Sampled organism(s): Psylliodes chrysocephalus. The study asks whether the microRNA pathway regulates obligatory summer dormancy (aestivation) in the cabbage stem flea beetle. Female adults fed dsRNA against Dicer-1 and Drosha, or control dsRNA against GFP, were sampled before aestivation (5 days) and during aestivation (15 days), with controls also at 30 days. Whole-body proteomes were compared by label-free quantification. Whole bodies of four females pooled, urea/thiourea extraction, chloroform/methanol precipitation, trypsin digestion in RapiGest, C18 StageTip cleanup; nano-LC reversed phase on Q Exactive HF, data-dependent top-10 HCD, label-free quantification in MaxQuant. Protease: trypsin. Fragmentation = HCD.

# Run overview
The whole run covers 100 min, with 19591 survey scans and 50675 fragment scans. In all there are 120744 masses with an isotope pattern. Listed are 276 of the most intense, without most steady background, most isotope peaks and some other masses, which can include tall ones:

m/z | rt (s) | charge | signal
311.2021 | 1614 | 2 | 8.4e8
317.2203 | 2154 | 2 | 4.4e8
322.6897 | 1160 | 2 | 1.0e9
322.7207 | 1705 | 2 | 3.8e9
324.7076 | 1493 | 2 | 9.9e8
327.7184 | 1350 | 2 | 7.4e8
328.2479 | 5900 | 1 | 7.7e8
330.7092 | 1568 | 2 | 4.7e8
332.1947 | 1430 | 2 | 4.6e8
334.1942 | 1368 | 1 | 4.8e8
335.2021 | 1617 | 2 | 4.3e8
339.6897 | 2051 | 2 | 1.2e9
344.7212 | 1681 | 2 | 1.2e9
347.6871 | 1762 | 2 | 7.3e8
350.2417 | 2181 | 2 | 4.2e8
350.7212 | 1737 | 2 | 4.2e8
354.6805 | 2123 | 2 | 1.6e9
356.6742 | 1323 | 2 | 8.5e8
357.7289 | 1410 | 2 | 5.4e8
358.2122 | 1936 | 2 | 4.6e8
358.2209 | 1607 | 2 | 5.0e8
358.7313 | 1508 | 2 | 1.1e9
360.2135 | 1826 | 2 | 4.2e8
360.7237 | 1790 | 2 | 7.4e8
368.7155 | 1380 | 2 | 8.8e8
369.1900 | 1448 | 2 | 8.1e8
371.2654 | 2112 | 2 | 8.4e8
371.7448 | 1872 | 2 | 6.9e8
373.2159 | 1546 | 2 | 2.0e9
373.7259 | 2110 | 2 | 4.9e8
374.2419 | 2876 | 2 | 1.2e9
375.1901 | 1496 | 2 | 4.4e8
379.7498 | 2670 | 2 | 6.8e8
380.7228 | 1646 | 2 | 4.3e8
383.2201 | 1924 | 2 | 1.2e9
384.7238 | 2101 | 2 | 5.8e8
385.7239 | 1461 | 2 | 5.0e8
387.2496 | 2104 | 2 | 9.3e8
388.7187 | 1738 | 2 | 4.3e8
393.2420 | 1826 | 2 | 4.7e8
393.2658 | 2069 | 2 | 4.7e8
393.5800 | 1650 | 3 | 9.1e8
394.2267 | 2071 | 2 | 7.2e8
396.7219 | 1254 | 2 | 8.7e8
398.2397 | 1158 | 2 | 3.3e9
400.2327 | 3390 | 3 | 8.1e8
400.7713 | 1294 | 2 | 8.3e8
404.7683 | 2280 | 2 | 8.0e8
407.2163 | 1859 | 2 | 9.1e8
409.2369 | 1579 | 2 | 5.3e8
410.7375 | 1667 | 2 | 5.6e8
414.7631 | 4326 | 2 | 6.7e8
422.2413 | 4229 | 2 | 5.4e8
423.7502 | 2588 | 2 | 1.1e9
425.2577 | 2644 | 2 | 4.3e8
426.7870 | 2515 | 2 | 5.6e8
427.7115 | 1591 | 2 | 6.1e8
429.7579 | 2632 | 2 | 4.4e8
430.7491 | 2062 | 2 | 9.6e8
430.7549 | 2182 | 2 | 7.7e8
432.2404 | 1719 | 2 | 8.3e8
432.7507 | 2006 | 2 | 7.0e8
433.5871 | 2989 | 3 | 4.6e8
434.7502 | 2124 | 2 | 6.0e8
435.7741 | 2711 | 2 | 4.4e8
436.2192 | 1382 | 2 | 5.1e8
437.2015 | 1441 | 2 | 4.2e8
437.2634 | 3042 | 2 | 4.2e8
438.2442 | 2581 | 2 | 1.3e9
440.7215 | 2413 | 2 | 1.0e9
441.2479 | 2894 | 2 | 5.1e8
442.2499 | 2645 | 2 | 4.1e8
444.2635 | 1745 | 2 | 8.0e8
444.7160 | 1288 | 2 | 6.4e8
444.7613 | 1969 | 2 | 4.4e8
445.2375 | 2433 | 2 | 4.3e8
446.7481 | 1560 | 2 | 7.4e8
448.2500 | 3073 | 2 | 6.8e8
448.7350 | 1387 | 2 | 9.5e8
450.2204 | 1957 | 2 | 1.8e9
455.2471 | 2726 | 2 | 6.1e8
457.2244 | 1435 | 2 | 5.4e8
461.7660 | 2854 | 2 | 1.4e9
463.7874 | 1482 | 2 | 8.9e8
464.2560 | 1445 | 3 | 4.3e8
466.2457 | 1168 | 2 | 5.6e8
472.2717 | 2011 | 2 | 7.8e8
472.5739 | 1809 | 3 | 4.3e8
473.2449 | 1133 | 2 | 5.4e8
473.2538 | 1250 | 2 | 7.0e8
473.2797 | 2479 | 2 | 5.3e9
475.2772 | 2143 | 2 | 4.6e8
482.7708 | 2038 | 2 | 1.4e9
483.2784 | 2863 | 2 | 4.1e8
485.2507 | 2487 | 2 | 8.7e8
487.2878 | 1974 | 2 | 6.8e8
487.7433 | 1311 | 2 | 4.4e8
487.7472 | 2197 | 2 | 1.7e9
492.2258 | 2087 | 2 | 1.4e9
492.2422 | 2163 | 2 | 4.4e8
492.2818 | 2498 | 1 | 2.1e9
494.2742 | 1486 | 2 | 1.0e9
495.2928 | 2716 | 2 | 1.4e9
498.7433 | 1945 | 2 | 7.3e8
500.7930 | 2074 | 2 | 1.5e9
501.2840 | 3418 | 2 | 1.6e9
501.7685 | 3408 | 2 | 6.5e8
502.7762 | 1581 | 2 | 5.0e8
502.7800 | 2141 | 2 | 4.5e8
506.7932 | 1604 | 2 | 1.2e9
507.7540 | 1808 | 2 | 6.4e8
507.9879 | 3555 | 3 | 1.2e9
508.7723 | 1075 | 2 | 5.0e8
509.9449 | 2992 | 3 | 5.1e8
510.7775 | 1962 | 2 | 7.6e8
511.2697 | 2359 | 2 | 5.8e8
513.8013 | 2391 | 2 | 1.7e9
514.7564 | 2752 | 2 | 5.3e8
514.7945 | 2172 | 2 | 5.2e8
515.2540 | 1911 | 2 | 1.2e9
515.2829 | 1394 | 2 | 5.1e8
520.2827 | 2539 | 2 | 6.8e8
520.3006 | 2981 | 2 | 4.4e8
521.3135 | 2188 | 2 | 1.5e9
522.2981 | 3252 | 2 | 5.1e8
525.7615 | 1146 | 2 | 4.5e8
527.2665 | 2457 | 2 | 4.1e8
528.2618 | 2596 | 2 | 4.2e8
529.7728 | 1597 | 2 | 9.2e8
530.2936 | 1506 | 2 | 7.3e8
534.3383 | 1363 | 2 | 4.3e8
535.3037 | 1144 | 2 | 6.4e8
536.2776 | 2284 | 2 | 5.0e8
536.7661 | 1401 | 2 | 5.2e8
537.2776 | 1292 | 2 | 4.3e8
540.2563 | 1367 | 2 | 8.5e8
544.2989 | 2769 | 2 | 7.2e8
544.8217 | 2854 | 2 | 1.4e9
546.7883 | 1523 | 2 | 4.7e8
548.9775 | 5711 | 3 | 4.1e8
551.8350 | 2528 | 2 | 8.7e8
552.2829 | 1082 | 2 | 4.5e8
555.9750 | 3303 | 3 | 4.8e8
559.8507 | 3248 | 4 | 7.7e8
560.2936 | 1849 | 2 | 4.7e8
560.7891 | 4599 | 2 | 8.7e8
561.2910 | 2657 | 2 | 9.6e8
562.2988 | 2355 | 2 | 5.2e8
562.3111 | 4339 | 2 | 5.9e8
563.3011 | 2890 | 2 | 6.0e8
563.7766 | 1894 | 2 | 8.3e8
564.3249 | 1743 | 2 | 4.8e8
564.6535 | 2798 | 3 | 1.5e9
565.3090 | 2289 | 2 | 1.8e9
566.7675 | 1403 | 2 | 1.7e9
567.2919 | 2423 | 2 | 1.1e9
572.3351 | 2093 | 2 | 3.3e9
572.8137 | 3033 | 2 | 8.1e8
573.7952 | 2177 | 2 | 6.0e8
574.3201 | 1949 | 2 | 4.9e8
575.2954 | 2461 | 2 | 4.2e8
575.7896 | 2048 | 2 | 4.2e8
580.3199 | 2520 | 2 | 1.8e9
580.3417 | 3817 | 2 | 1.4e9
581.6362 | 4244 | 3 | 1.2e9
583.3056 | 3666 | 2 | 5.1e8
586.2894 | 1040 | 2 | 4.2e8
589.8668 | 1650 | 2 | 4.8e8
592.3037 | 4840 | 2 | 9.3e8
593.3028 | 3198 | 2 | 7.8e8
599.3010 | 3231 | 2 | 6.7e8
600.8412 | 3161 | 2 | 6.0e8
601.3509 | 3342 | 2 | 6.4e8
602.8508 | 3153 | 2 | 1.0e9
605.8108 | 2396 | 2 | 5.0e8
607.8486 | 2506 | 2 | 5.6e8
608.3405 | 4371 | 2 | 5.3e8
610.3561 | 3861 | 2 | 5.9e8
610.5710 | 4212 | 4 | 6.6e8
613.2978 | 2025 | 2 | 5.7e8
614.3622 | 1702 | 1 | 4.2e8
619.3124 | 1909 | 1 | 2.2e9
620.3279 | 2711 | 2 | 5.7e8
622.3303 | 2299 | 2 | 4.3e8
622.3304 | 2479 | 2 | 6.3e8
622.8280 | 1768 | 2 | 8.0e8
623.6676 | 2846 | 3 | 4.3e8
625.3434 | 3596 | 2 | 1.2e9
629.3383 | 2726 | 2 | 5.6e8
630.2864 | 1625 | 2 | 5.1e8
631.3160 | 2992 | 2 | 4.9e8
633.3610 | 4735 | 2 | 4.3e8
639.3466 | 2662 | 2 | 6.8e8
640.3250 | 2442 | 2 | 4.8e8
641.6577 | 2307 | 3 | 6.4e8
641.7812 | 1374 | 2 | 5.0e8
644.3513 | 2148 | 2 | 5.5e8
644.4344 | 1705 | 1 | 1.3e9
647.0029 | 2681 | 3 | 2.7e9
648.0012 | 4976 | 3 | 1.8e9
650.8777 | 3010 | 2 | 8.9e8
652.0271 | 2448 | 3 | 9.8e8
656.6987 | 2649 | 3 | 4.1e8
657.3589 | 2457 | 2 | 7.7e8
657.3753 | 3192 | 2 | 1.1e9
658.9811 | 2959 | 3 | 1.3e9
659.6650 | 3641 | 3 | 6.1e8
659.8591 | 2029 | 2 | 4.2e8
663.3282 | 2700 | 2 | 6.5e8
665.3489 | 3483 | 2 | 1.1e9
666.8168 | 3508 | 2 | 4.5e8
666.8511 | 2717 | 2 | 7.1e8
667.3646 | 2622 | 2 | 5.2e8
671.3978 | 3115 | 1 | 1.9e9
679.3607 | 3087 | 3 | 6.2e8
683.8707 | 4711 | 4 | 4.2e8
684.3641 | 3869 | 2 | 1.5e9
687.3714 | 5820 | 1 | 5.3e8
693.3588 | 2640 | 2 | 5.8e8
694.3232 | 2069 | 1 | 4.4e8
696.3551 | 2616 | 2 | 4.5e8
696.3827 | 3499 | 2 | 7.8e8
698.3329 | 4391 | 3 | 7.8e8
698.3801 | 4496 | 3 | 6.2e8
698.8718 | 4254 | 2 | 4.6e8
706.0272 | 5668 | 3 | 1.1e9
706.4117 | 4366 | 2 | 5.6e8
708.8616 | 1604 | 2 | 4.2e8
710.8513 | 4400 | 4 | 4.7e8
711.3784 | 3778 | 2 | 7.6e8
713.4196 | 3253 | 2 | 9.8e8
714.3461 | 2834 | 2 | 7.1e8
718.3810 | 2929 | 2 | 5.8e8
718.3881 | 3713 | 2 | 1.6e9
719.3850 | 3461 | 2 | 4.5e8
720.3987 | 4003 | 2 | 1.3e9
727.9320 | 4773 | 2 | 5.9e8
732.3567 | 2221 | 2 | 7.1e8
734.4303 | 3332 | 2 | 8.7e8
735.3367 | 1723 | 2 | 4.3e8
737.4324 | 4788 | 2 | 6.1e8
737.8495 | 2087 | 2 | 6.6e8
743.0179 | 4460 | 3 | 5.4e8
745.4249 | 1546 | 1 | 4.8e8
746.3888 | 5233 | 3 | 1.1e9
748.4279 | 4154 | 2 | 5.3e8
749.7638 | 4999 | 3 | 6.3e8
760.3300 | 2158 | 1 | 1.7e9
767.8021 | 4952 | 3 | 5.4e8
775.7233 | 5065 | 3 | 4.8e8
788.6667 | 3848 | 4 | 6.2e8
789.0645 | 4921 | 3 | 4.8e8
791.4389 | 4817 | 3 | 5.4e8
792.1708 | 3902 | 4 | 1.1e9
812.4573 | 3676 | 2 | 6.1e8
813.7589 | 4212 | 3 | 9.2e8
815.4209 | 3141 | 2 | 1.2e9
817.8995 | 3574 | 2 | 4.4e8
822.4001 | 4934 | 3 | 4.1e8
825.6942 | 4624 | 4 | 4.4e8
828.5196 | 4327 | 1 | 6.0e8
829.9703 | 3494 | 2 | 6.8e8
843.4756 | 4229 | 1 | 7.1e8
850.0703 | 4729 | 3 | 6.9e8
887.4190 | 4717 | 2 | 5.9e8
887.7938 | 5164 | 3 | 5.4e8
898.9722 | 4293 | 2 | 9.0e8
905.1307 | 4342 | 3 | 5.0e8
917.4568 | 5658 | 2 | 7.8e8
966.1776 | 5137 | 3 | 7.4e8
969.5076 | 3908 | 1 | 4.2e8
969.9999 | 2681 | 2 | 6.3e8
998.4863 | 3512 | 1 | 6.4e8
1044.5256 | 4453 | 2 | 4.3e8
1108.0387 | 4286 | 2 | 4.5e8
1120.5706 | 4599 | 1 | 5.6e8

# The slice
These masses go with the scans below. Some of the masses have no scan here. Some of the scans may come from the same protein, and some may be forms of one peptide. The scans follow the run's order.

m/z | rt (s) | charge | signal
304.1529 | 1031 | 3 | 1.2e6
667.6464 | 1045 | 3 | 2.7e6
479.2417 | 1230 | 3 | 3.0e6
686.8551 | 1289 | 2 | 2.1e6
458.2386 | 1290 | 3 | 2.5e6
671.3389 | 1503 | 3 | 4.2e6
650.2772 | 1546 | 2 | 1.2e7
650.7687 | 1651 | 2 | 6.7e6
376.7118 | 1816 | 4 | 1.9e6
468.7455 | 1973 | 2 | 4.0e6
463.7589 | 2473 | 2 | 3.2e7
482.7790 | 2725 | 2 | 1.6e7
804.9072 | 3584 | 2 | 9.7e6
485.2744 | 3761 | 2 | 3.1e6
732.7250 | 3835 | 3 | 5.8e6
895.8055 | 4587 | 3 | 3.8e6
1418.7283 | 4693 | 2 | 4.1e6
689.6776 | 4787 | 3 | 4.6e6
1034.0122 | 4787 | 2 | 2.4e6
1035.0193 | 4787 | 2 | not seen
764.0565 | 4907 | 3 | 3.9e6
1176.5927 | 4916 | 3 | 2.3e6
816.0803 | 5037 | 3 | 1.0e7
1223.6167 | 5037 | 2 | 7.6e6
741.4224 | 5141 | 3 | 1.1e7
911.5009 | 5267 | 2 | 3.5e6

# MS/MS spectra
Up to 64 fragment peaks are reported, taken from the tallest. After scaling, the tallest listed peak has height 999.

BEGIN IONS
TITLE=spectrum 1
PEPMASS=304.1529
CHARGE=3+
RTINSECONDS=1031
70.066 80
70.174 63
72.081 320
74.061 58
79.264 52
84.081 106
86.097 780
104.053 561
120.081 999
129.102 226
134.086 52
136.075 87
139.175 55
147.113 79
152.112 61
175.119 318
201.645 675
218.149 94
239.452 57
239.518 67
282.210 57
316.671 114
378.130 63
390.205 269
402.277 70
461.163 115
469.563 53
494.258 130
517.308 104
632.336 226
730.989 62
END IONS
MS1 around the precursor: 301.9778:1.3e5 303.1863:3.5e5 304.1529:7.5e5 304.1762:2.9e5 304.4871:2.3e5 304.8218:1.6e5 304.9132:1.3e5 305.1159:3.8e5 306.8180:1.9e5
Marked peaks: 175.119: y1+, 152.112: y2++, 402.277: y3+, 201.645: y3++, 517.308: y4+, 632.336: y5+, 316.671: y5++, 390.205: y6++, 378.130: int FDD, 72.081: V immonium, 84.081: K-NH3 immonium, 104.053: M immonium, 120.081: F immonium
Top hit: MFDDVKR (0.99)
Source protein: Phytanoyl-CoA dioxygenase (PSYICH_LOCUS15246, A0A9P0DF52)

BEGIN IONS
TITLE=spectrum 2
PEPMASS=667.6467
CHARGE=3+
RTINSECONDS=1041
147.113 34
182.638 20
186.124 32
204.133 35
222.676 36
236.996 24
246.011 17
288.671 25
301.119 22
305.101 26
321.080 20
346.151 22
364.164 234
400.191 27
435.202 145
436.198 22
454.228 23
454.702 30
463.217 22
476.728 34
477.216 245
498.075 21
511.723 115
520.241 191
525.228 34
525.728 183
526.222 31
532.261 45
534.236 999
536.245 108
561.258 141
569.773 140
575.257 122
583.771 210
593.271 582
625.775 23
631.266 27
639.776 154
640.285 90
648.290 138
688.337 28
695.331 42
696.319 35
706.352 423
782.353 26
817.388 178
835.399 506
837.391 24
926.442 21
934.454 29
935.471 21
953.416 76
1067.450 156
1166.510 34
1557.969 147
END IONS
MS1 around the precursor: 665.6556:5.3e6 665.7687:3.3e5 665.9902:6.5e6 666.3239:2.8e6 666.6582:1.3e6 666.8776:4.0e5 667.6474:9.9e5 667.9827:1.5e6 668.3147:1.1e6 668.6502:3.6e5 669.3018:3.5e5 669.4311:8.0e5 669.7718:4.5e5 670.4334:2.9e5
Marked peaks: 147.113: y1+, 204.133: y2+, 364.164: y3+, 435.202: y4+, 536.245: y5+, 593.271: y6+, 706.352: y7+, 835.399: y8+, 934.454: y9+, 532.261: b5+, 695.331: b6+, 782.353: b7+, 953.416: b9+, 477.216: b9++, 1067.450: b10+, 534.236: b10++, 583.771: b11++, 648.290: b12++, 186.124: y2-H2O+, 346.151: y3-H2O+, 575.257: y6-H2O+, 688.337: y7-H2O+, 817.388: y8-H2O+, 525.228: b10-H2O++, 525.728: b10-NH3++, 639.776: b12-NH3++, 696.319: b13-NH3++
Top hit: TGVHHYSGNNVELGTAC(cam)GK (0.99)
Source protein: Large ribosomal subunit protein eL30 (PSYICH_LOCUS120, A0A9P0G3Q3)

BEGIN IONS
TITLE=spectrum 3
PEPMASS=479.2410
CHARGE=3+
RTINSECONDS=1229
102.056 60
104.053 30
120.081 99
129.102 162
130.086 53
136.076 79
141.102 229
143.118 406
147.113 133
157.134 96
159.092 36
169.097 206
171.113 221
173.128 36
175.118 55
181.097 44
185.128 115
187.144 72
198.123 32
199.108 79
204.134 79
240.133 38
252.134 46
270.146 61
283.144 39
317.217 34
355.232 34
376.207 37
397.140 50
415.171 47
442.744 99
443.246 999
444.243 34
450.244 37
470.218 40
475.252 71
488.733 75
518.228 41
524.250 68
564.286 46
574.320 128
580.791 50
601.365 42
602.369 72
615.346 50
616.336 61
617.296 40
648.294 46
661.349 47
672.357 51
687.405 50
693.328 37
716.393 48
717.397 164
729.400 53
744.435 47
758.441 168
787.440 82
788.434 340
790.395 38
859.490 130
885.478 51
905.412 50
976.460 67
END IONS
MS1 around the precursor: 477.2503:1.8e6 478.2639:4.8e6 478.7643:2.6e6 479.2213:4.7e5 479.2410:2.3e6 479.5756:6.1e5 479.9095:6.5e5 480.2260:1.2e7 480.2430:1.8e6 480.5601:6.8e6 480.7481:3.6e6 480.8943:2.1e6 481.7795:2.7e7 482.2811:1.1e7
Marked peaks: -
Top hit: unknown
Seems to contain ions of: KMEEVEENFQR, 3+, precursor 480.23. Ions: 175.118: y1+, 450.244: y3+, 518.228: b4+, 564.286: y4+, 617.296: b5+, 693.328: y5+

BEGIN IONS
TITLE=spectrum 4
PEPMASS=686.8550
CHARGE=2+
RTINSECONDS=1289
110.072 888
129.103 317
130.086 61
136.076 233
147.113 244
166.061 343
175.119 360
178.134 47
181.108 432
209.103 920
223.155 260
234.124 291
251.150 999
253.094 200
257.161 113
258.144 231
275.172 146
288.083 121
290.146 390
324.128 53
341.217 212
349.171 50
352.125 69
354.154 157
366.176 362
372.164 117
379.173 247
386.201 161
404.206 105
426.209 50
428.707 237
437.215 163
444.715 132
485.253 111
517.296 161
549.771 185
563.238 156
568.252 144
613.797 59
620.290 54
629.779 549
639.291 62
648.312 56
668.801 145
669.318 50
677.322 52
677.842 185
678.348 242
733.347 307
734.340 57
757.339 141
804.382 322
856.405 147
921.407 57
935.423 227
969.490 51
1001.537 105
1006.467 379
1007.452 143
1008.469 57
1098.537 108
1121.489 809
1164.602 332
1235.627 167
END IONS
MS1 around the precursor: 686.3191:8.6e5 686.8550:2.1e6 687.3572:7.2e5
Marked peaks: 147.113: y1+, 275.172: y2+, 404.206: y3+, 517.296: y4+, 1001.537: y8+, 1164.602: y9+, 1235.627: y10+, 209.103: b2+, 372.164: b3+, 620.290: b5+, 757.339: b6+, 379.173: b6++, 856.405: b7+, 428.707: b7++, 969.490: b8+, 485.253: b8++, 1098.537: b9+, 549.771: b9++, 613.797: b10++, 129.103: y1-H2O+, 130.086: y1-NH3+, 257.161: y2-H2O+, 258.144: y2-NH3+, 386.201: y3-H2O+, 354.154: b3-H2O+, 181.108: a2+, 677.842: precursor-H2O++, 678.348: precursor-NH3++, 110.072: H immonium, 136.076: Y immonium
Top hit: HAYTFHVIEQK (0.99)
Source protein: Phytanoyl-CoA dioxygenase (PSYICH_LOCUS15246, A0A9P0DF52)

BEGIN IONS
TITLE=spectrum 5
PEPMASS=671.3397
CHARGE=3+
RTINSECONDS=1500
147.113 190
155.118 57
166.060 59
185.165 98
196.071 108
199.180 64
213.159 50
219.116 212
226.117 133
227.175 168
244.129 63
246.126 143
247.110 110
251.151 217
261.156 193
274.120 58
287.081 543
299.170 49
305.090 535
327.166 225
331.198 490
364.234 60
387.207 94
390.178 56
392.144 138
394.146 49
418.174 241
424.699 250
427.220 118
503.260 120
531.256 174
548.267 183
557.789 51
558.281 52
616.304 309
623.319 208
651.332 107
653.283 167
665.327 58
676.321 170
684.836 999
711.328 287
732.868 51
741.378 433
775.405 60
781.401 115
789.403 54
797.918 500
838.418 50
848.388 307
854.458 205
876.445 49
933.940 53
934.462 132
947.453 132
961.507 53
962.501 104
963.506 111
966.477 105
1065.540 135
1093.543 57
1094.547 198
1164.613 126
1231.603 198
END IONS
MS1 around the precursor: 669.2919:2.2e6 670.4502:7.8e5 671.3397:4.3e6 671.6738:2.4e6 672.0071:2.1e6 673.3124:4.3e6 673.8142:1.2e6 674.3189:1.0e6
Marked peaks: 147.113: y1+, 261.156: y2+, 548.267: y5+, 711.328: y6+, 848.388: y7+, 424.699: y7++, 947.453: y8+, 1231.603: y11+, 616.304: y11++, 684.836: y12++, 741.378: y13++, 797.918: y14++, 854.458: y15++, 934.462: y16++, 623.319: y16+++, 305.090: b3+, 418.174: b4+, 531.256: b5+, 781.401: b7+, 838.418: b8+, 966.477: b9+, 1065.540: b10+, 1164.613: b11+, 651.332: b12++, 732.868: b13++, 244.129: y2-NH3+, 676.321: y12-NH3++, 789.403: y14-NH3++, 287.081: b3-H2O+, 390.178: a4+, 503.260: a5+, 665.327: precursor-H2O+++, 199.180: int IL-CO, 227.175: int IL, 246.126: int C(cam)I-CO, 251.151: int IH, 274.120: int C(cam)I, 364.234: int LIH, 387.207: int C(cam)IL
Top hit: GSC(cam)ILIHGQVVHYSEANK (0.99)
Source protein: Phytanoyl-CoA dioxygenase (PSYICH_LOCUS15246, A0A9P0DF52)

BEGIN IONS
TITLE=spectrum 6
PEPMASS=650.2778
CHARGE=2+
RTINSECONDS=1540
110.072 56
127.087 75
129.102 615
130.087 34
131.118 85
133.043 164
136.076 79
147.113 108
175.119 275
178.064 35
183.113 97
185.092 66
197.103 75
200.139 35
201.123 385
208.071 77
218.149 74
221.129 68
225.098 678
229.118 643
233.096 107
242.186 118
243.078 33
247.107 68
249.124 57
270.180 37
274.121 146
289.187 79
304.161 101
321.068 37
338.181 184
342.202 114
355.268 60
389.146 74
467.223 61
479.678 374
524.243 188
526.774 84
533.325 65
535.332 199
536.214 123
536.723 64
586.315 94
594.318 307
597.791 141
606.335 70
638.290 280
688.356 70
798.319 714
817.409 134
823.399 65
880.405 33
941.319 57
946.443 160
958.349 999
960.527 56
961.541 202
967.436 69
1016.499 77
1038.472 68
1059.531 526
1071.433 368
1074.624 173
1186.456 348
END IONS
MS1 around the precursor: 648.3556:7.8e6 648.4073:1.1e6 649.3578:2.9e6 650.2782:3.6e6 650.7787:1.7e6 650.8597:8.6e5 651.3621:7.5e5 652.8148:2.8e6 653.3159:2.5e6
Marked peaks: 175.119: y1+, 304.161: y2+, 467.223: y3+, 524.243: y4+, 638.290: y5+, 798.319: y6+, 958.349: y7+, 479.678: y7++, 1071.433: y8+, 1186.456: y9+, 229.118: b2+, 342.202: b3+, 941.319: y7-NH3+, 201.123: a2+, 274.121: int IC(cam), 321.068: int C(cam)C(cam), 389.146: int DIC(cam), 133.043: C(cam) immonium, 136.076: Y immonium
Top hit: IDIC(cam)C(cam)NGYER (0.99)
Source protein: EGF-like domain-containing protein (PSYICH_LOCUS12196, A0A9P0CZZ8)

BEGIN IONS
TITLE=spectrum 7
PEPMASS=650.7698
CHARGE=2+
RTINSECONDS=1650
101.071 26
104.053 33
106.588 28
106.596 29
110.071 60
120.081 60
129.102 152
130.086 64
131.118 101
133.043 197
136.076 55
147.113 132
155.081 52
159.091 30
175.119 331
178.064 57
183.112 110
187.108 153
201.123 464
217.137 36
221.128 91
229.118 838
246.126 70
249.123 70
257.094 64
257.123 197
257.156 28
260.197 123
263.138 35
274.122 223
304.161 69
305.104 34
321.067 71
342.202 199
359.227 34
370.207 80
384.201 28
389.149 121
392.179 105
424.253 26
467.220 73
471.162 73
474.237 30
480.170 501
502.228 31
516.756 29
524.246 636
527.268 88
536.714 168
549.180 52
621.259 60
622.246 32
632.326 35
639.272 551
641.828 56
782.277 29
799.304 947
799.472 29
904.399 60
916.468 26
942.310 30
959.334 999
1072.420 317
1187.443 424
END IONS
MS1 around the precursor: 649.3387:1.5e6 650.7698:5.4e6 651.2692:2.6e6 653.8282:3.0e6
Relative to scan 6, this peptide measures about 0.98 Da heavier. Recurring here: that scan's b2+, b3+, y1+, y2+, y3+ and y4+. Shifted by that mass, divided by the ion's charge: scan 6's y5+ to 639.272, y6+ to 799.304, y7+ to 959.334, y7++ to 480.170, y8+ to 1072.420.
Marked peaks: 175.119: y1+, 304.161: y2+, 467.220: y3+, 524.246: y4+, 639.272: y5+, 799.304: y6+, 959.334: y7+, 480.170: y7++, 1072.420: y8+, 536.714: y8++, 1187.443: y9+, 229.118: b2+, 342.202: b3+, 502.228: b4+, 621.259: y5-H2O+, 622.246: y5-NH3+, 782.277: y6-NH3+, 942.310: y7-NH3+, 471.162: y7-H2O++, 201.123: a2+, 474.237: a4+, 246.126: int IC(cam)-CO, 274.122: int IC(cam), 321.067: int C(cam)C(cam), 389.149: int DIC(cam), 549.180: int DIC(cam)C(cam), 133.043: C(cam) immonium, 136.076: Y immonium
Top hit: IDIC(cam)C(cam)N(deam)GYER (0.99)
Source protein: EGF-like domain-containing protein (PSYICH_LOCUS12196, A0A9P0CZZ8)

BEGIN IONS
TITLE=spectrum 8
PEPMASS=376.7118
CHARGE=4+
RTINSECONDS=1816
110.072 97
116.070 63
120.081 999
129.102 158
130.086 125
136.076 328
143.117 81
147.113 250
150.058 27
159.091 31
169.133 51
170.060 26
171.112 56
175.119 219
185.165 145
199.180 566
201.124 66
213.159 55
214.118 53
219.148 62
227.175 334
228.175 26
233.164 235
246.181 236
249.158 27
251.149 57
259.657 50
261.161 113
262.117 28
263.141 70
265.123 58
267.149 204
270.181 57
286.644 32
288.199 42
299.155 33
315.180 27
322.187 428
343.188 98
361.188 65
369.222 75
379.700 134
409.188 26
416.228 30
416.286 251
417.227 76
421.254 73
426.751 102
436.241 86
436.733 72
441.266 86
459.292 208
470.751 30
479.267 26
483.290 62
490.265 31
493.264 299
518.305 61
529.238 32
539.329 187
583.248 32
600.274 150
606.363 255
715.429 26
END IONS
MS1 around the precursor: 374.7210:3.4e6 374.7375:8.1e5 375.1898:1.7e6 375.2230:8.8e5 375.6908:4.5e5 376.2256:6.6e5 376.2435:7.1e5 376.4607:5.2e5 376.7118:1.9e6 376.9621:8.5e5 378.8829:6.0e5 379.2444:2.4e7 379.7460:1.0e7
Marked peaks: 175.119: y1+, 322.187: y2+, 421.254: y3+, 518.305: y4+, 259.657: y4++, 171.112: b2+, 315.180: b6++, 379.700: b7++, 436.241: b8++, 493.264: b9++, 143.117: a2+, 110.072: H immonium, 120.081: F immonium
Top hit: IGHALHELNPVFR with an M+1 precursor (0.99)
Source protein: Phytanoyl-CoA dioxygenase (PSYICH_LOCUS15246, A0A9P0DF52)

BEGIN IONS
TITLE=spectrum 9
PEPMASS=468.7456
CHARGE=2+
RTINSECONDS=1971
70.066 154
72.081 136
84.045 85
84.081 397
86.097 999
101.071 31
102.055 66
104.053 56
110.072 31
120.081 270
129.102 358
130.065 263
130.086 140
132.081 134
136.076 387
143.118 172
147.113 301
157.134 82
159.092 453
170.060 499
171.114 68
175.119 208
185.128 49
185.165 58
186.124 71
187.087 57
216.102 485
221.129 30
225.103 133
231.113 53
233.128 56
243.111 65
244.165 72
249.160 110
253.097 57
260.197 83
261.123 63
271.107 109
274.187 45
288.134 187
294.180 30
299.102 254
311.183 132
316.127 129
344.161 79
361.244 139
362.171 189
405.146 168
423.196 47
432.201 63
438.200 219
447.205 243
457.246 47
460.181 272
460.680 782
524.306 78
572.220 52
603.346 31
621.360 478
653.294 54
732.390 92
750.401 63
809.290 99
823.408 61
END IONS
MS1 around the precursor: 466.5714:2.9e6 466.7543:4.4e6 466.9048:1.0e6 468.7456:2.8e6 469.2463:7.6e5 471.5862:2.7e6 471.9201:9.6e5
Marked peaks: 147.113: y1+, 260.197: y2+, 361.244: y3+, 524.306: y4+, 621.360: y5+, 311.183: y5++, 750.401: y6+, 316.127: b2+, 129.102: y1-H2O+, 130.086: y1-NH3+, 603.346: y5-H2O+, 732.390: y6-H2O+, 288.134: a2+, 344.161: int PYT-H2O, 362.171: int PYT, 70.066: P immonium, 84.045: E-H2O immonium, 84.081: K-NH3 immonium, 86.097: L/I immonium, 102.055: E immonium, 136.076: Y immonium, 159.092: W immonium
Top hit: WEPYTLK (0.99)
Source protein: Carboxylic ester hydrolase (PSYICH_LOCUS3523, A0A9P0CM68)

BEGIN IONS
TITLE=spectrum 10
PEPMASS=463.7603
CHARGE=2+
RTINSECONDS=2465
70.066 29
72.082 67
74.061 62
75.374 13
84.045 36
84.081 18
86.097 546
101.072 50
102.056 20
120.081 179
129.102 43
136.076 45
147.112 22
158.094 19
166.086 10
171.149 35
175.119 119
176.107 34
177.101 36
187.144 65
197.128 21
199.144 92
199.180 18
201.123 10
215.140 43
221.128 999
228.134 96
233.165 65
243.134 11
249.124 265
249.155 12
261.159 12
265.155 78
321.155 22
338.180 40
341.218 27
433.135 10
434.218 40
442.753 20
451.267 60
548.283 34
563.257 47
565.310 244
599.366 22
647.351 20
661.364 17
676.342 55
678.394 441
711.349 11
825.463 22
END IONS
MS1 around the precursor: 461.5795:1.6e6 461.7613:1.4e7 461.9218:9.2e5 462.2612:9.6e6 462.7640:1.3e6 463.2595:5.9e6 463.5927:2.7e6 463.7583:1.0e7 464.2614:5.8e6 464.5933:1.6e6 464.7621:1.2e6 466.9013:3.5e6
Marked peaks: 175.119: y1+, 338.180: y2+, 451.267: y3+, 565.310: y4+, 678.394: y5+, 825.463: y6+, 249.124: b2+, 158.094: y1-NH3+, 321.155: y2-NH3+, 548.283: y4-NH3+, 661.364: y5-NH3+, 74.061: a1+, 221.128: a2+, 228.134: int LN, 233.165: int FL-CO, 261.159: int FL, 341.218: int LNL, 86.097: L/I immonium, 120.081: F immonium, 136.076: Y immonium
Top hit: TFLNLYR (0.99)
Source protein: Phytanoyl-CoA dioxygenase (PSYICH_LOCUS15246, A0A9P0DF52)

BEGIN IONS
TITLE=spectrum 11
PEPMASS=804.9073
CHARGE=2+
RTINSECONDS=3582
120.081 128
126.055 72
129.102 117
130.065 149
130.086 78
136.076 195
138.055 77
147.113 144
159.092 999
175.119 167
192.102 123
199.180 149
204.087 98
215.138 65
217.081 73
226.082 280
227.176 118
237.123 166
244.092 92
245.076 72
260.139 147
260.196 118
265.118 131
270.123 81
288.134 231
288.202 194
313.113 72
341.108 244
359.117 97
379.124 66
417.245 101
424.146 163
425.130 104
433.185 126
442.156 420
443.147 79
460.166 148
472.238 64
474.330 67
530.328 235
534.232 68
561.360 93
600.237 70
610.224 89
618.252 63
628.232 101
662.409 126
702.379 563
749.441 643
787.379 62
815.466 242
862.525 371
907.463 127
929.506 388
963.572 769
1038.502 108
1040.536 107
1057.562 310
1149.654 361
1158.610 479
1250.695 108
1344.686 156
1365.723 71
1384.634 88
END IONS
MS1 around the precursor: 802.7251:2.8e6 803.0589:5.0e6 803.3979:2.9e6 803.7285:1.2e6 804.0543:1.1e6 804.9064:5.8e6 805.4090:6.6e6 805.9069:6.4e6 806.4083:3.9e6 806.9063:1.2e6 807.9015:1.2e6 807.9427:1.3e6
Marked peaks: 147.113: y1+, 260.196: y2+, 474.330: y4+, 561.360: y5+, 662.409: y6+, 749.441: y7+, 862.525: y8+, 963.572: y9+, 1149.654: y10+, 1250.695: y11+, 1365.723: y12+, 244.092: b2+, 359.117: b3+, 460.166: b4+, 129.102: y1-H2O+, 130.086: y1-NH3+, 226.082: b2-H2O+, 341.108: b3-H2O+, 442.156: b4-H2O+, 443.147: b4-NH3+, 628.232: b5-H2O+, 199.180: int LL-CO, 215.138: int TI, 217.081: int DT, 227.176: int LL, 260.139: int TW-CO, 270.123: int TW-H2O, 288.134: int TW, 159.092: W immonium
Top hit: ENDTWTISTSTLLK (0.99)
Source protein: Lipocalin/cytosolic fatty-acid binding domain-containing protein (PSYICH_LOCUS2060, A0A9P0CI40)

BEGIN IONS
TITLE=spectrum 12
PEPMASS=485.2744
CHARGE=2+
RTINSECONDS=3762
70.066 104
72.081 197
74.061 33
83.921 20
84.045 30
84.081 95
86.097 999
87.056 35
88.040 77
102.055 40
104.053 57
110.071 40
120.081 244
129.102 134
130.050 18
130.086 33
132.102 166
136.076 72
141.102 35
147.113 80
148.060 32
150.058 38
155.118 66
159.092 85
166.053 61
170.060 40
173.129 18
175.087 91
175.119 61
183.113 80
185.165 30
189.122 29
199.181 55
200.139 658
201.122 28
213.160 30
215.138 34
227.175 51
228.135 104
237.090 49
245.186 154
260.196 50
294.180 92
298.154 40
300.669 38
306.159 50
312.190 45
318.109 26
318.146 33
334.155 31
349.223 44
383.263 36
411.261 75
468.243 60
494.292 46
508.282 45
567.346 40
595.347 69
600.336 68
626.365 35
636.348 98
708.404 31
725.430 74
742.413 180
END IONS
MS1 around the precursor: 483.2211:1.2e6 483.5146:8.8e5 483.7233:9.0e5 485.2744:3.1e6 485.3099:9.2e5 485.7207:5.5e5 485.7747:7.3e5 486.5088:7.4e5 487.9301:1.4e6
Marked peaks: 147.113: y1+, 294.180: y2+, 494.292: y4+, 595.347: y5+, 742.413: y6+, 228.135: b2+, 129.102: y1-H2O+, 130.086: y1-NH3+, 87.056: a1+, 200.139: a2+, 173.129: int SL-CO, 183.113: int SL-H2O, 201.122: int SL, 74.061: T immonium, 84.081: K-NH3 immonium, 86.097: L/I immonium, 120.081: F immonium
Top hit: NIFTSLFK (0.98)
Source protein: non-specific serine/threonine protein kinase (PSYICH_LOCUS15019, A0A9P0DEY9)

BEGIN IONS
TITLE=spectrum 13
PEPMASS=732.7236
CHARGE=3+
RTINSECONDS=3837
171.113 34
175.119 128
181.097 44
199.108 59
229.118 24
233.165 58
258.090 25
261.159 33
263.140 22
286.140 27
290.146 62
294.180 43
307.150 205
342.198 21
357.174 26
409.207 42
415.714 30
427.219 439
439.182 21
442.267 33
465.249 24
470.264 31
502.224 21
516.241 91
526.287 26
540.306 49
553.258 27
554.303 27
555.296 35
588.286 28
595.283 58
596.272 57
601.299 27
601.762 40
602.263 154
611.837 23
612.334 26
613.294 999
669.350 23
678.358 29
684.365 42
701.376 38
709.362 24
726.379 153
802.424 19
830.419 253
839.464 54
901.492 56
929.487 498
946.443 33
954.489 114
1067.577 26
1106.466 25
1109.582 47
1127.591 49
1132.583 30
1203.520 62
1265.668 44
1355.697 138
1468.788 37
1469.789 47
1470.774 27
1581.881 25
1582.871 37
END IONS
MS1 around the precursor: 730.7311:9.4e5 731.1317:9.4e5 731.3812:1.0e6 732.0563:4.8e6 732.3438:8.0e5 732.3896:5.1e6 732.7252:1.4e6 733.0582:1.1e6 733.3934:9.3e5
Marked peaks: 175.119: y1+, 290.146: y2+, 516.241: y4+, 613.294: y5+, 307.150: y5++, 726.379: y6+, 839.464: y7+, 954.489: y8+, 1067.577: y9+, 1265.668: y11+, 588.286: b5+, 701.376: b6+, 830.419: b7+, 415.714: b7++, 929.487: b8+, 465.249: b8++, 1127.591: b10+, 1355.697: b12+, 678.358: b12++, 1468.788: b13+, 1581.881: b14+, 595.283: y5-H2O+, 596.272: y5-NH3+, 286.140: b5-NH3++, 1109.582: b10-H2O+, 555.296: b10-H2O++, 611.837: b11-H2O++, 669.350: b12-H2O++, 802.424: a7+, 901.492: a8+, 171.113: int GI, 181.097: int PT-H2O, 199.108: int PT, 229.118: int EV, 427.219: int EVPT, 439.182: int PPED, 540.306: int PTIDL, 612.334: b11-H2O++ isotope, 1469.789: b13+ isotope, 1582.871: b14+ isotope
Top hit: RGIC(cam)TLEVPTIDLIPPEDR with an M+2 precursor (0.99)
Source protein: EGF-like domain-containing protein (PSYICH_LOCUS12196, A0A9P0CZZ8)

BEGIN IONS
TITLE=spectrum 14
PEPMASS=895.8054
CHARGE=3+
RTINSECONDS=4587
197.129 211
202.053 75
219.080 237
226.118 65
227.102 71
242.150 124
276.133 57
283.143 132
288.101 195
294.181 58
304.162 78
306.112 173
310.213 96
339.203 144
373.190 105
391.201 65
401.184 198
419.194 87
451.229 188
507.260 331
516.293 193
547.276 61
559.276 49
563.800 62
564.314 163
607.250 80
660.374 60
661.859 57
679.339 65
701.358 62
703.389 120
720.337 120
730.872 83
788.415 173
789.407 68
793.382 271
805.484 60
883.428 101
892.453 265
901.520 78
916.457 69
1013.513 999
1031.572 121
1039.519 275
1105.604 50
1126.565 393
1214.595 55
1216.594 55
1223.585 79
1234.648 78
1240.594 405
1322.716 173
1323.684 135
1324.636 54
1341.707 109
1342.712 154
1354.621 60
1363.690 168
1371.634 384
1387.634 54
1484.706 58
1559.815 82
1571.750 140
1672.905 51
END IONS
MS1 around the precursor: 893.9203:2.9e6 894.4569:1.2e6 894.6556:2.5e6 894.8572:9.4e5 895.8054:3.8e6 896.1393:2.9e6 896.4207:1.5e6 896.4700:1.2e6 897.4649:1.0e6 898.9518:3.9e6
Marked peaks: 294.181: y2+, 701.358: y5+, 916.457: y7+, 1013.513: y8+, 507.260: y8++, 563.800: y9++, 1322.716: y11+, 661.859: y11++, 660.374: b6+, 901.520: b8+, 1105.604: b10+, 1234.648: b11+, 1363.690: b12+, 730.872: b13++, 1559.815: b14+, 1672.905: b15+, 310.213: int PVI, 339.203: int IPQ, 419.194: int EAAF, 607.250: int PQSMY, 720.337: int PQSMYI
Top hit: IKEAAFQLGFEEPVIPQSMYIFK (0.99)
Source protein: Phytanoyl-CoA dioxygenase (PSYICH_LOCUS15246, A0A9P0DF52)

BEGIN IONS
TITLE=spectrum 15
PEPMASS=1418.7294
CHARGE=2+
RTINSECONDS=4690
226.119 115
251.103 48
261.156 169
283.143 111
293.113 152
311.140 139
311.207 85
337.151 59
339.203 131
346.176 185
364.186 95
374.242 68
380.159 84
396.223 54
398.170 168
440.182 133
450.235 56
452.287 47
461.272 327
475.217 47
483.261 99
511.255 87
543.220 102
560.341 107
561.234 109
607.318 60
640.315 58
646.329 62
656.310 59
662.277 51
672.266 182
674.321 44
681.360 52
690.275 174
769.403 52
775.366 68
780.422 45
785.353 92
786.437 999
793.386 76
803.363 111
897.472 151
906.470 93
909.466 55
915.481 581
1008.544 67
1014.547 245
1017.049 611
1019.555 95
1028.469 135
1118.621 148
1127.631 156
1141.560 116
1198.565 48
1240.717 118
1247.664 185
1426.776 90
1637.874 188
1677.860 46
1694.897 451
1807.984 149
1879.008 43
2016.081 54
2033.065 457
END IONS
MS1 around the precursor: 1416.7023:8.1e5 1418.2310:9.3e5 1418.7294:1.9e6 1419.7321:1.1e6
Marked peaks: 261.156: y2+, 374.242: y3+, 461.272: y4+, 560.341: y5+, 786.437: y7+, 915.481: y8+, 1014.547: y9+, 1127.631: y10+, 1240.717: y11+, 1426.776: y13+, 1637.874: y15+, 1694.897: y16+, 1807.984: y17+, 1879.008: y18+, 1017.049: y20++, 364.186: b3+, 511.255: b4+, 674.321: b5+, 803.363: b6+, 1028.469: b9+, 1141.560: b10+, 1198.565: b11+, 769.403: y7-NH3+, 897.472: y8-H2O+, 1677.860: y16-NH3+, 2016.081: y20-NH3+, 1008.544: y20-NH3++, 346.176: b3-H2O+, 656.310: b5-H2O+, 785.353: b6-H2O+, 483.261: a4+, 775.366: a6+, 226.119: int PGA, 251.103: int SY, 283.143: int YF-CO, 293.113: int YE, 311.140: int YF, 339.203: int PGAL, 380.159: int SYF-H2O, 396.223: int PGALG, 398.170: int SYF, 440.182: int FYE, 561.234: int SYFY
Top hit: ISYFYEPGALGPNGELLVEPEVSLNK with an M+1 precursor (0.99)
Source protein: Phytanoyl-CoA dioxygenase (PSYICH_LOCUS15246, A0A9P0DF52)

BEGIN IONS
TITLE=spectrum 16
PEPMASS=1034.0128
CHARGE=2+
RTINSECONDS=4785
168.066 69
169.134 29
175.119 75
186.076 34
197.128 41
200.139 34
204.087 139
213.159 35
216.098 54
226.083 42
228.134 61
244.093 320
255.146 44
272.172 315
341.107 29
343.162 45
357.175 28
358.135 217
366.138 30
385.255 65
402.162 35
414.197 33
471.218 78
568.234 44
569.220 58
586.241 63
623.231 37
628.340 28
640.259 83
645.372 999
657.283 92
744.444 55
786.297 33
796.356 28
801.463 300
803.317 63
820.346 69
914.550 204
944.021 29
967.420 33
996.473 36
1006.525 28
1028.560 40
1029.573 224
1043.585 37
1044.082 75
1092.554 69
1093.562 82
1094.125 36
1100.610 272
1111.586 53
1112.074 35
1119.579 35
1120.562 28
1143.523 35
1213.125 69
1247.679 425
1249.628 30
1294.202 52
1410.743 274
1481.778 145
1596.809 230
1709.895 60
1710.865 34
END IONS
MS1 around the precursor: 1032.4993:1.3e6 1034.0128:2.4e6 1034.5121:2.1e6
Marked peaks: 175.119: y1+, 272.172: y2+, 385.255: y3+, 645.372: y5+, 744.444: y6+, 801.463: y7+, 914.550: y8+, 1029.573: y9+, 1100.610: y10+, 1247.679: y11+, 1410.743: y12+, 1481.778: y13+, 1596.809: y14+, 1709.895: y15+, 244.093: b2+, 358.135: b3+, 471.218: b4+, 586.241: b5+, 657.283: b6+, 820.346: b7+, 967.420: b8+, 255.146: y2-NH3+, 628.340: y5-NH3+, 226.083: b2-H2O+, 341.107: b3-NH3+, 568.234: b5-H2O+, 569.220: b5-NH3+, 640.259: b6-NH3+, 803.317: b7-NH3+, 216.098: a2+, 169.134: int VP-CO, 197.128: int VP, 200.139: int NL-CO, 228.134: int NL, 343.162: int NLD, 357.175: int ENL, 414.197: int NLDA
Top hit: NENLDAYFADIGVPYIPR (0.99)
Source protein: Lipocalin/cytosolic fatty-acid binding domain-containing protein (PSYICH_LOCUS2060, A0A9P0CI40)

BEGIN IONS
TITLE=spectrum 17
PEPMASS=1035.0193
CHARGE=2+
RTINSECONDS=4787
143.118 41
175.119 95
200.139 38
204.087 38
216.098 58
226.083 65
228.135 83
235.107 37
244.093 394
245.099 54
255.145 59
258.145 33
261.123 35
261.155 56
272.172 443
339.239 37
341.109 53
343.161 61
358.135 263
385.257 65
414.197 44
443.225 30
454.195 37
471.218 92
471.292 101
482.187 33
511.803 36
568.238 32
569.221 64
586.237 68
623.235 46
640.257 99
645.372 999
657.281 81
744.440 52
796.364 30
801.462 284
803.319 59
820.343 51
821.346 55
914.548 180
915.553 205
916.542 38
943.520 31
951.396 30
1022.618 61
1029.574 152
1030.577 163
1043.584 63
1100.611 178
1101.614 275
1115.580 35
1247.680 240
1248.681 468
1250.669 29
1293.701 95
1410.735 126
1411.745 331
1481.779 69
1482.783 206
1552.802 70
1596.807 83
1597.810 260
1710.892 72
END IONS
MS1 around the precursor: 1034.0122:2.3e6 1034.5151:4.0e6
Marked peaks: 175.119: y1+, 272.172: y2+, 385.257: y3+, 645.372: y5+, 744.440: y6+, 801.462: y7+, 914.548: y8+, 1029.574: y9+, 1100.611: y10+, 1247.680: y11+, 1410.735: y12+, 1481.779: y13+, 1596.807: y14+, 244.093: b2+, 358.135: b3+, 471.218: b4+, 657.281: b6+, 820.343: b7+, 255.145: y2-NH3+, 226.083: b2-H2O+, 341.109: b3-NH3+, 454.195: b4-NH3+, 568.238: b5-H2O+, 569.221: b5-NH3+, 640.257: b6-NH3+, 803.319: b7-NH3+, 216.098: a2+, 443.225: a4+, 200.139: int NL-CO, 228.135: int NL, 235.107: int AY, 261.123: int PY, 343.161: int NLD, 414.197: int NLDA, 821.346: b7+ isotope, 915.553: y8+ isotope, 1030.577: y9+ isotope, 1101.614: y10+ isotope, 1248.681: y11+ isotope, 1411.745: y12+ isotope, 1482.783: y13+ isotope, 1597.810: y14+ isotope
Top hit: NENLDAYFADIGVPYIPR with an M+2 precursor (0.99)
Source protein: Lipocalin/cytosolic fatty-acid binding domain-containing protein (PSYICH_LOCUS2060, A0A9P0CI40)

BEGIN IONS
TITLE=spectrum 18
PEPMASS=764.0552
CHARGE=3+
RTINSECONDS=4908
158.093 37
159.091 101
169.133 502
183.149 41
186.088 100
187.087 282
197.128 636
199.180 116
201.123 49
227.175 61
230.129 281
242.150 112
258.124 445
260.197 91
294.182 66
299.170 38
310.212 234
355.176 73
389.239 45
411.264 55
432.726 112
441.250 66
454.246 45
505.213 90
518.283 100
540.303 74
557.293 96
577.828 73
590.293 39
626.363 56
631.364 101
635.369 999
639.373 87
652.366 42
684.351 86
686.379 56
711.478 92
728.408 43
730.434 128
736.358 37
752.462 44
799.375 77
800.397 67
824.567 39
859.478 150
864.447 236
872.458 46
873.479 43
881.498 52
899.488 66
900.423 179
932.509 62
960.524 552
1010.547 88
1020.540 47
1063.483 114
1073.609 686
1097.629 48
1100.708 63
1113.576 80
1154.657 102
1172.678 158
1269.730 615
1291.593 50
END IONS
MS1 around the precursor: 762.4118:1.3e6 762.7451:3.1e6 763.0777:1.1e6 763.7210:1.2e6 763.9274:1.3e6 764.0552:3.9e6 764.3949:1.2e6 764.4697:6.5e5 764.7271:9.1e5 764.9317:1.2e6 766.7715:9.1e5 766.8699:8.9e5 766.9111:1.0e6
Marked peaks: 294.182: y2+, 441.250: y3+, 684.351: y5+, 799.375: y6+, 900.423: y7+, 1063.483: y8+, 1291.593: y10+, 242.150: b2+, 557.293: b5+, 899.488: b8+, 1113.576: b10+, 736.358: y12-H2O++, 159.091: W immonium
Top hit: IQDSIKDVVDLYTDGWFFK with an M+1 precursor (0.90)
Source protein: Carboxylic ester hydrolase (PSYICH_LOCUS3523, A0A9P0CM68)

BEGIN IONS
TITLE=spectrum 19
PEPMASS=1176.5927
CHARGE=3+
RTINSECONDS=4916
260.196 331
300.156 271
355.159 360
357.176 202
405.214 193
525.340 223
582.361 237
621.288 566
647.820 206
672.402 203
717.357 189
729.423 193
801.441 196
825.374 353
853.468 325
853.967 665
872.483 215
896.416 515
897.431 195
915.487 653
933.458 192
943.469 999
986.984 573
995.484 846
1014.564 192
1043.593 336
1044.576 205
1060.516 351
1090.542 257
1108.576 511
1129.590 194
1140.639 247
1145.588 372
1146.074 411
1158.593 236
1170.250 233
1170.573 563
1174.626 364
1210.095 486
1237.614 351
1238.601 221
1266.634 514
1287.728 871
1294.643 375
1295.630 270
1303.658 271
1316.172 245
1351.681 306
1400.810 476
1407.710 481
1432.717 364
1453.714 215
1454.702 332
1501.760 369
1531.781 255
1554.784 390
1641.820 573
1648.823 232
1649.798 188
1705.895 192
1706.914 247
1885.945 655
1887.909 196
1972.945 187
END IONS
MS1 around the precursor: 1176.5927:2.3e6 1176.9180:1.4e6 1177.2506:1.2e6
Marked peaks: 260.196: y2+, 672.402: y6+, 801.441: y7+, 915.487: y8+, 1043.593: y9+, 1174.626: y10+, 1303.658: y11+, 1432.717: y12+, 1531.781: y13+, 1885.945: y16+, 943.469: y16++, 1972.945: y17+, 986.984: y17++, 1060.516: y18++, 1145.588: y20++, 1210.095: y21++, 1266.634: y22++, 1316.172: y23++, 1351.681: y24++, 1453.714: y26++, 405.214: b3+, 621.288: b5+, 825.374: b7+, 896.416: b8+, 995.484: b9+, 1108.576: b10+, 1237.614: b11+, 1294.643: b12+, 647.820: b12++, 1407.710: b13+, 1554.784: b14+, 1641.820: b15+, 1090.542: b10-H2O+, 1454.702: b26-H2O++, 1170.250: precursor-H2O+++, 1170.573: precursor-NH3+++, 300.156: int IEG, 355.159: int PQE, 357.176: int QEV
Top hit: KFETDGFAVIEGLFSPQEVEEMKNEANNLIK with an M+1 precursor (0.99)
Source protein: Phytanoyl-CoA dioxygenase (PSYICH_LOCUS15246, A0A9P0DF52)

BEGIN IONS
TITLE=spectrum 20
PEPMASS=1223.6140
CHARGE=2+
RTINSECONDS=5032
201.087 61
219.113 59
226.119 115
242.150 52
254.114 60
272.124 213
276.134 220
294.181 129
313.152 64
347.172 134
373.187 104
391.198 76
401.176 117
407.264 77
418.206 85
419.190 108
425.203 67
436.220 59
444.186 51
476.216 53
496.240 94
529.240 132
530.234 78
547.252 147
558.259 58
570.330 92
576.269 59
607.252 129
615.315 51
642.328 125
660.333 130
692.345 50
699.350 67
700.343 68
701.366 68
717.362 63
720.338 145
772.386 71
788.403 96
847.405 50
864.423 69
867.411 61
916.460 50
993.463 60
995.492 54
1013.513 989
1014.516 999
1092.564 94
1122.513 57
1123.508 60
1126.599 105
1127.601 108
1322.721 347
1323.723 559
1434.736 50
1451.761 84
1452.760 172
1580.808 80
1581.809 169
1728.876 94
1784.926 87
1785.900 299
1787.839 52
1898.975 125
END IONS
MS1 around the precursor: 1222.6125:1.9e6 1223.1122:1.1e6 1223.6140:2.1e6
Marked peaks: 294.181: y2+, 407.264: y3+, 570.330: y4+, 701.366: y5+, 788.403: y6+, 916.460: y7+, 1013.513: y8+, 1126.599: y9+, 1322.721: y11+, 1451.761: y12+, 1580.808: y13+, 201.087: b2+, 272.124: b3+, 419.190: b4+, 547.252: b5+, 660.333: b6+, 717.362: b7+, 864.423: b8+, 993.463: b9+, 1122.513: b10+, 995.492: y8-H2O+, 1434.736: y12-NH3+, 254.114: b3-H2O+, 529.240: b5-H2O+, 642.328: b6-H2O+, 699.350: b7-H2O+, 847.405: b8-NH3+, 391.198: a4+, 219.113: int AF, 226.119: int PQ, 242.150: int QL, 276.134: int FQ, 313.152: int PQS, 347.172: int AFQ, 418.206: int AAFQ, 607.252: int PQSMY, 720.338: int PQSMYI, 1014.516: y8+ isotope, 1123.508: b10+ isotope, 1127.601: y9+ isotope, 1323.723: y11+ isotope, 1452.760: y12+ isotope, 1581.809: y13+ isotope
Top hit: EAAFQLGFEEPVIPQSMYIFK with an M+2 precursor (0.99)
Source protein: Phytanoyl-CoA dioxygenase (PSYICH_LOCUS15246, A0A9P0DF52)

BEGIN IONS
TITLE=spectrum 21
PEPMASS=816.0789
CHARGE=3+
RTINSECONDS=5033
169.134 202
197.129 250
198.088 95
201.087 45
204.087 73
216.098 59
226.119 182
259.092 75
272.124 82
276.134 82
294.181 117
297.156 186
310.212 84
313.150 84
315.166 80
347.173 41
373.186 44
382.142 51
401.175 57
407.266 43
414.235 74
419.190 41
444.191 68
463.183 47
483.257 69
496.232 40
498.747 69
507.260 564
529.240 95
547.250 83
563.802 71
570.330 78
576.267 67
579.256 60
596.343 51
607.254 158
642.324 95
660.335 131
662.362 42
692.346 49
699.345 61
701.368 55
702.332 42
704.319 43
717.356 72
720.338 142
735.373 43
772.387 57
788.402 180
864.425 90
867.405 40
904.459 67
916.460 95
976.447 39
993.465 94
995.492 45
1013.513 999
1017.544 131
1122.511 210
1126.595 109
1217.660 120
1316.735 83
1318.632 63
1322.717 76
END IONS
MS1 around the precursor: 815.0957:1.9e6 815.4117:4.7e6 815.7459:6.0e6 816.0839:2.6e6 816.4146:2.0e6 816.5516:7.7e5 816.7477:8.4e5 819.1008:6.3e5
Marked peaks: 294.181: y2+, 407.266: y3+, 570.330: y4+, 701.368: y5+, 788.402: y6+, 916.460: y7+, 1013.513: y8+, 507.260: y8++, 1126.595: y9+, 563.802: y9++, 1322.717: y11+, 201.087: b2+, 272.124: b3+, 419.190: b4+, 547.250: b5+, 660.335: b6+, 717.356: b7+, 864.425: b8+, 993.465: b9+, 1122.511: b10+, 1318.632: b12+, 498.747: y8-NH3++, 529.240: b5-H2O+, 642.324: b6-H2O+, 699.345: b7-H2O+, 976.447: b9-NH3+, 169.134: int PV-CO, 197.129: int PV, 198.088: int QS-H2O, 216.098: int QS, 226.119: int PQ, 259.092: int EE, 276.134: int FQ, 310.212: int PVI, 313.150: int PQS, 347.173: int AFQ, 382.142: int SMY, 444.191: int PQSM, 463.183: int GFEE, 607.254: int PQSMY, 720.338: int PQSMYI
Top hit: EAAFQLGFEEPVIPQSMYIFK with an M+2 precursor (0.99)
Source protein: Phytanoyl-CoA dioxygenase (PSYICH_LOCUS15246, A0A9P0DF52)

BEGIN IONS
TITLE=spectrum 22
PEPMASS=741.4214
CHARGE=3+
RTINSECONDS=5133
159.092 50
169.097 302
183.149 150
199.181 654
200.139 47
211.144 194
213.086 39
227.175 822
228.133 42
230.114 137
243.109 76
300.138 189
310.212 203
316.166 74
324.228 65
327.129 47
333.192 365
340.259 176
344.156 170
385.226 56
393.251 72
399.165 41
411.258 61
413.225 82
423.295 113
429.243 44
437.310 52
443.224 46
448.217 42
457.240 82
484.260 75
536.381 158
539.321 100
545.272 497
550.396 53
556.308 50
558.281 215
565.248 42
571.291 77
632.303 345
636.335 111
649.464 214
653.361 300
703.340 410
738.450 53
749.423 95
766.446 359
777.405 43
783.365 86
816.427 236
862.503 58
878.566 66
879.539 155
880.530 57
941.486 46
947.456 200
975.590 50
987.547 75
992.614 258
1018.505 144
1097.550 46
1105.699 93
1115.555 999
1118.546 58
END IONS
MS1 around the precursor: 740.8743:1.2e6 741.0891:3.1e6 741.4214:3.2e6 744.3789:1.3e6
Marked peaks: -
Top hit: unidentified
Seems to contain ions of: IILPLVTQNIPAMLASPDWK, 3+, precursor 740.75. Ions: 227.175: b2+, 333.192: y2+, 340.259: b3+, 437.310: b4+, 448.217: y3+, 545.272: y4+, 550.396: b5+, 632.303: y5+, 649.464: b6+, 703.340: y6+, 816.427: y7+, 878.566: b8+, 992.614: b9+, 1018.505: y9+, 1105.699: b10+, 1115.555: y10+

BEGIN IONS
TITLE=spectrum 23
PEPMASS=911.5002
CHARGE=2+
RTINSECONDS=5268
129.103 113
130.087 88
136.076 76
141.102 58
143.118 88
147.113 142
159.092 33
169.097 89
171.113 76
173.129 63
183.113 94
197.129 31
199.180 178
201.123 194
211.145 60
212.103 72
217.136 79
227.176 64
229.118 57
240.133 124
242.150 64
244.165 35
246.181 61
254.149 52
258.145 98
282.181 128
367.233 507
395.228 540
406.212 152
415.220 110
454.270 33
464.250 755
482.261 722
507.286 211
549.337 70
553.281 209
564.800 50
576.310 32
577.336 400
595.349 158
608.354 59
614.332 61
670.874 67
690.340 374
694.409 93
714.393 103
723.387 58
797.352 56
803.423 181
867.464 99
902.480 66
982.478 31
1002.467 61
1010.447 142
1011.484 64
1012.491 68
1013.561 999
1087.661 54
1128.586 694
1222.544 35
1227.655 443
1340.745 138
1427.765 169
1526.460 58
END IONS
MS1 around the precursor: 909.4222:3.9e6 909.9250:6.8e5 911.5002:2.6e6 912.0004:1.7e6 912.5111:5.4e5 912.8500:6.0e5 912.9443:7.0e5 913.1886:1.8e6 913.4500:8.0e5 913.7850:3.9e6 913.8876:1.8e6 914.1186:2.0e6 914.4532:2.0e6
Marked peaks: 147.113: y1+, 246.181: y2+, 406.212: y3+, 553.281: y4+, 690.340: y5+, 803.423: y6+, 1013.561: y8+, 507.286: y8++, 1128.586: y9+, 564.800: y9++, 1227.655: y10+, 614.332: y10++, 1340.745: y11+, 670.874: y11++, 1427.765: y12+, 714.393: y12++, 395.228: b4+, 482.261: b5+, 595.349: b6+, 694.409: b7+, 129.103: y1-H2O+, 130.087: y1-NH3+, 464.250: b5-H2O+, 577.336: b6-H2O+, 197.129: a2+, 254.149: a3+, 367.233: a4+, 454.270: a5+, 143.118: int LG-CO, 171.113: int LG, 173.129: int LS-CO, 183.113: int LS-H2O, 199.180: int LL-CO, 201.123: int LS, 211.145: int PL, 227.176: int LL, 240.133: int GLS-H2O, 258.145: int GLS, 415.220: int SLVD, 608.354: int PLLHF
Top hit: (pyro)-QLGLSLVDPLLHFC(cam)VK (0.99)
Source protein: Moesin/ezrin/radixin homolog 1 (PSYICH_LOCUS1352, A0A9P0CCC7)

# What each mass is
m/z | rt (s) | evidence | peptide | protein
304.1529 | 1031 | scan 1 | MFDDVKR | Phytanoyl-CoA dioxygenase (A0A9P0DF52)
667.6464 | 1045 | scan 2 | TGVHHYSGNNVELGTAC(cam)GK | Large ribosomal subunit protein eL30 (A0A9P0G3Q3)
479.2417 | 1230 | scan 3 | unknown | -
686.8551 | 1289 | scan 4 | HAYTFHVIEQK | Phytanoyl-CoA dioxygenase (A0A9P0DF52)
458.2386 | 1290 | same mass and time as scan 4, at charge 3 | HAYTFHVIEQK | Phytanoyl-CoA dioxygenase (A0A9P0DF52)
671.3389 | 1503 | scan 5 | GSC(cam)ILIHGQVVHYSEANK | Phytanoyl-CoA dioxygenase (A0A9P0DF52)
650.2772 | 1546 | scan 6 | IDIC(cam)C(cam)NGYER | EGF-like domain-containing protein (A0A9P0CZZ8)
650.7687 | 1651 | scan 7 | IDIC(cam)C(cam)N(deam)GYER | EGF-like domain-containing protein (A0A9P0CZZ8)
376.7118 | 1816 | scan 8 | IGHALHELNPVFR with an M+1 precursor | Phytanoyl-CoA dioxygenase (A0A9P0DF52)
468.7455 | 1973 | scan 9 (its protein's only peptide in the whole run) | WEPYTLK | Carboxylic ester hydrolase (A0A9P0CM68) (rests on one peptide)
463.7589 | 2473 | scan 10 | TFLNLYR | Phytanoyl-CoA dioxygenase (A0A9P0DF52)
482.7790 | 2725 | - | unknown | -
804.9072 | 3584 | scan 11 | ENDTWTISTSTLLK | Lipocalin/cytosolic fatty-acid binding domain-containing protein (A0A9P0CI40)
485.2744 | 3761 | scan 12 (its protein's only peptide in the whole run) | NIFTSLFK | non-specific serine/threonine protein kinase (A0A9P0DEY9) (rests on one peptide)
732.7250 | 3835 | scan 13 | RGIC(cam)TLEVPTIDLIPPEDR with an M+2 precursor | EGF-like domain-containing protein (A0A9P0CZZ8)
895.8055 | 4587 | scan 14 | IKEAAFQLGFEEPVIPQSMYIFK | Phytanoyl-CoA dioxygenase (A0A9P0DF52)
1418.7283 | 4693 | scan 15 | ISYFYEPGALGPNGELLVEPEVSLNK with an M+1 precursor | Phytanoyl-CoA dioxygenase (A0A9P0DF52)
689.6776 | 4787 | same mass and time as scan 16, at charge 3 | NENLDAYFADIGVPYIPR | Lipocalin/cytosolic fatty-acid binding domain-containing protein (A0A9P0CI40)
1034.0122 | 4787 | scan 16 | NENLDAYFADIGVPYIPR | Lipocalin/cytosolic fatty-acid binding domain-containing protein (A0A9P0CI40)
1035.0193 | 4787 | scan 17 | NENLDAYFADIGVPYIPR with an M+2 precursor | Lipocalin/cytosolic fatty-acid binding domain-containing protein (A0A9P0CI40)
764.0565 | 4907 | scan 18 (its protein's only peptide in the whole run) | IQDSIKDVVDLYTDGWFFK with an M+1 precursor | Carboxylic ester hydrolase (A0A9P0CM68) (rests on one peptide)
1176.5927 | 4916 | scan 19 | KFETDGFAVIEGLFSPQEVEEMKNEANNLIK with an M+1 precursor | Phytanoyl-CoA dioxygenase (A0A9P0DF52)
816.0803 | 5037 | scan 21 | EAAFQLGFEEPVIPQSMYIFK with an M+2 precursor | Phytanoyl-CoA dioxygenase (A0A9P0DF52)
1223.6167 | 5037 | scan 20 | EAAFQLGFEEPVIPQSMYIFK with an M+2 precursor | Phytanoyl-CoA dioxygenase (A0A9P0DF52)
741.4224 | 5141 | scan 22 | unknown | -
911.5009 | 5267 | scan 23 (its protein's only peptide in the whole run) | (pyro)-QLGLSLVDPLLHFC(cam)VK | Moesin/ezrin/radixin homolog 1 (A0A9P0CCC7) (rests on one peptide)

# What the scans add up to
- Scans 1, 4, 5, 8, 10, 14, 15, 19, 20 and 21: 9 peptides of Phytanoyl-CoA dioxygenase (PSYICH_LOCUS15246, A0A9P0DF52). These scans cover residues 1-38, 71-109, 117-139, 147-164, 170-180 and 195-201 of its 202 residues.
- Scans 6, 7 and 13: 2 peptides of EGF-like domain-containing protein (PSYICH_LOCUS12196, A0A9P0CZZ8). These scans cover residues 38-56 and 73-82 of its 352 residues.
- Scans 9 and 18: 2 peptides of Carboxylic ester hydrolase (PSYICH_LOCUS3523, A0A9P0CM68). These scans cover residues 400-418 and 519-525 of its 569 residues.
- Scans 11, 16 and 17: 2 peptides of Lipocalin/cytosolic fatty-acid binding domain-containing protein (PSYICH_LOCUS2060, A0A9P0CI40). These scans cover residues 13-30 and 45-58 of its 134 residues.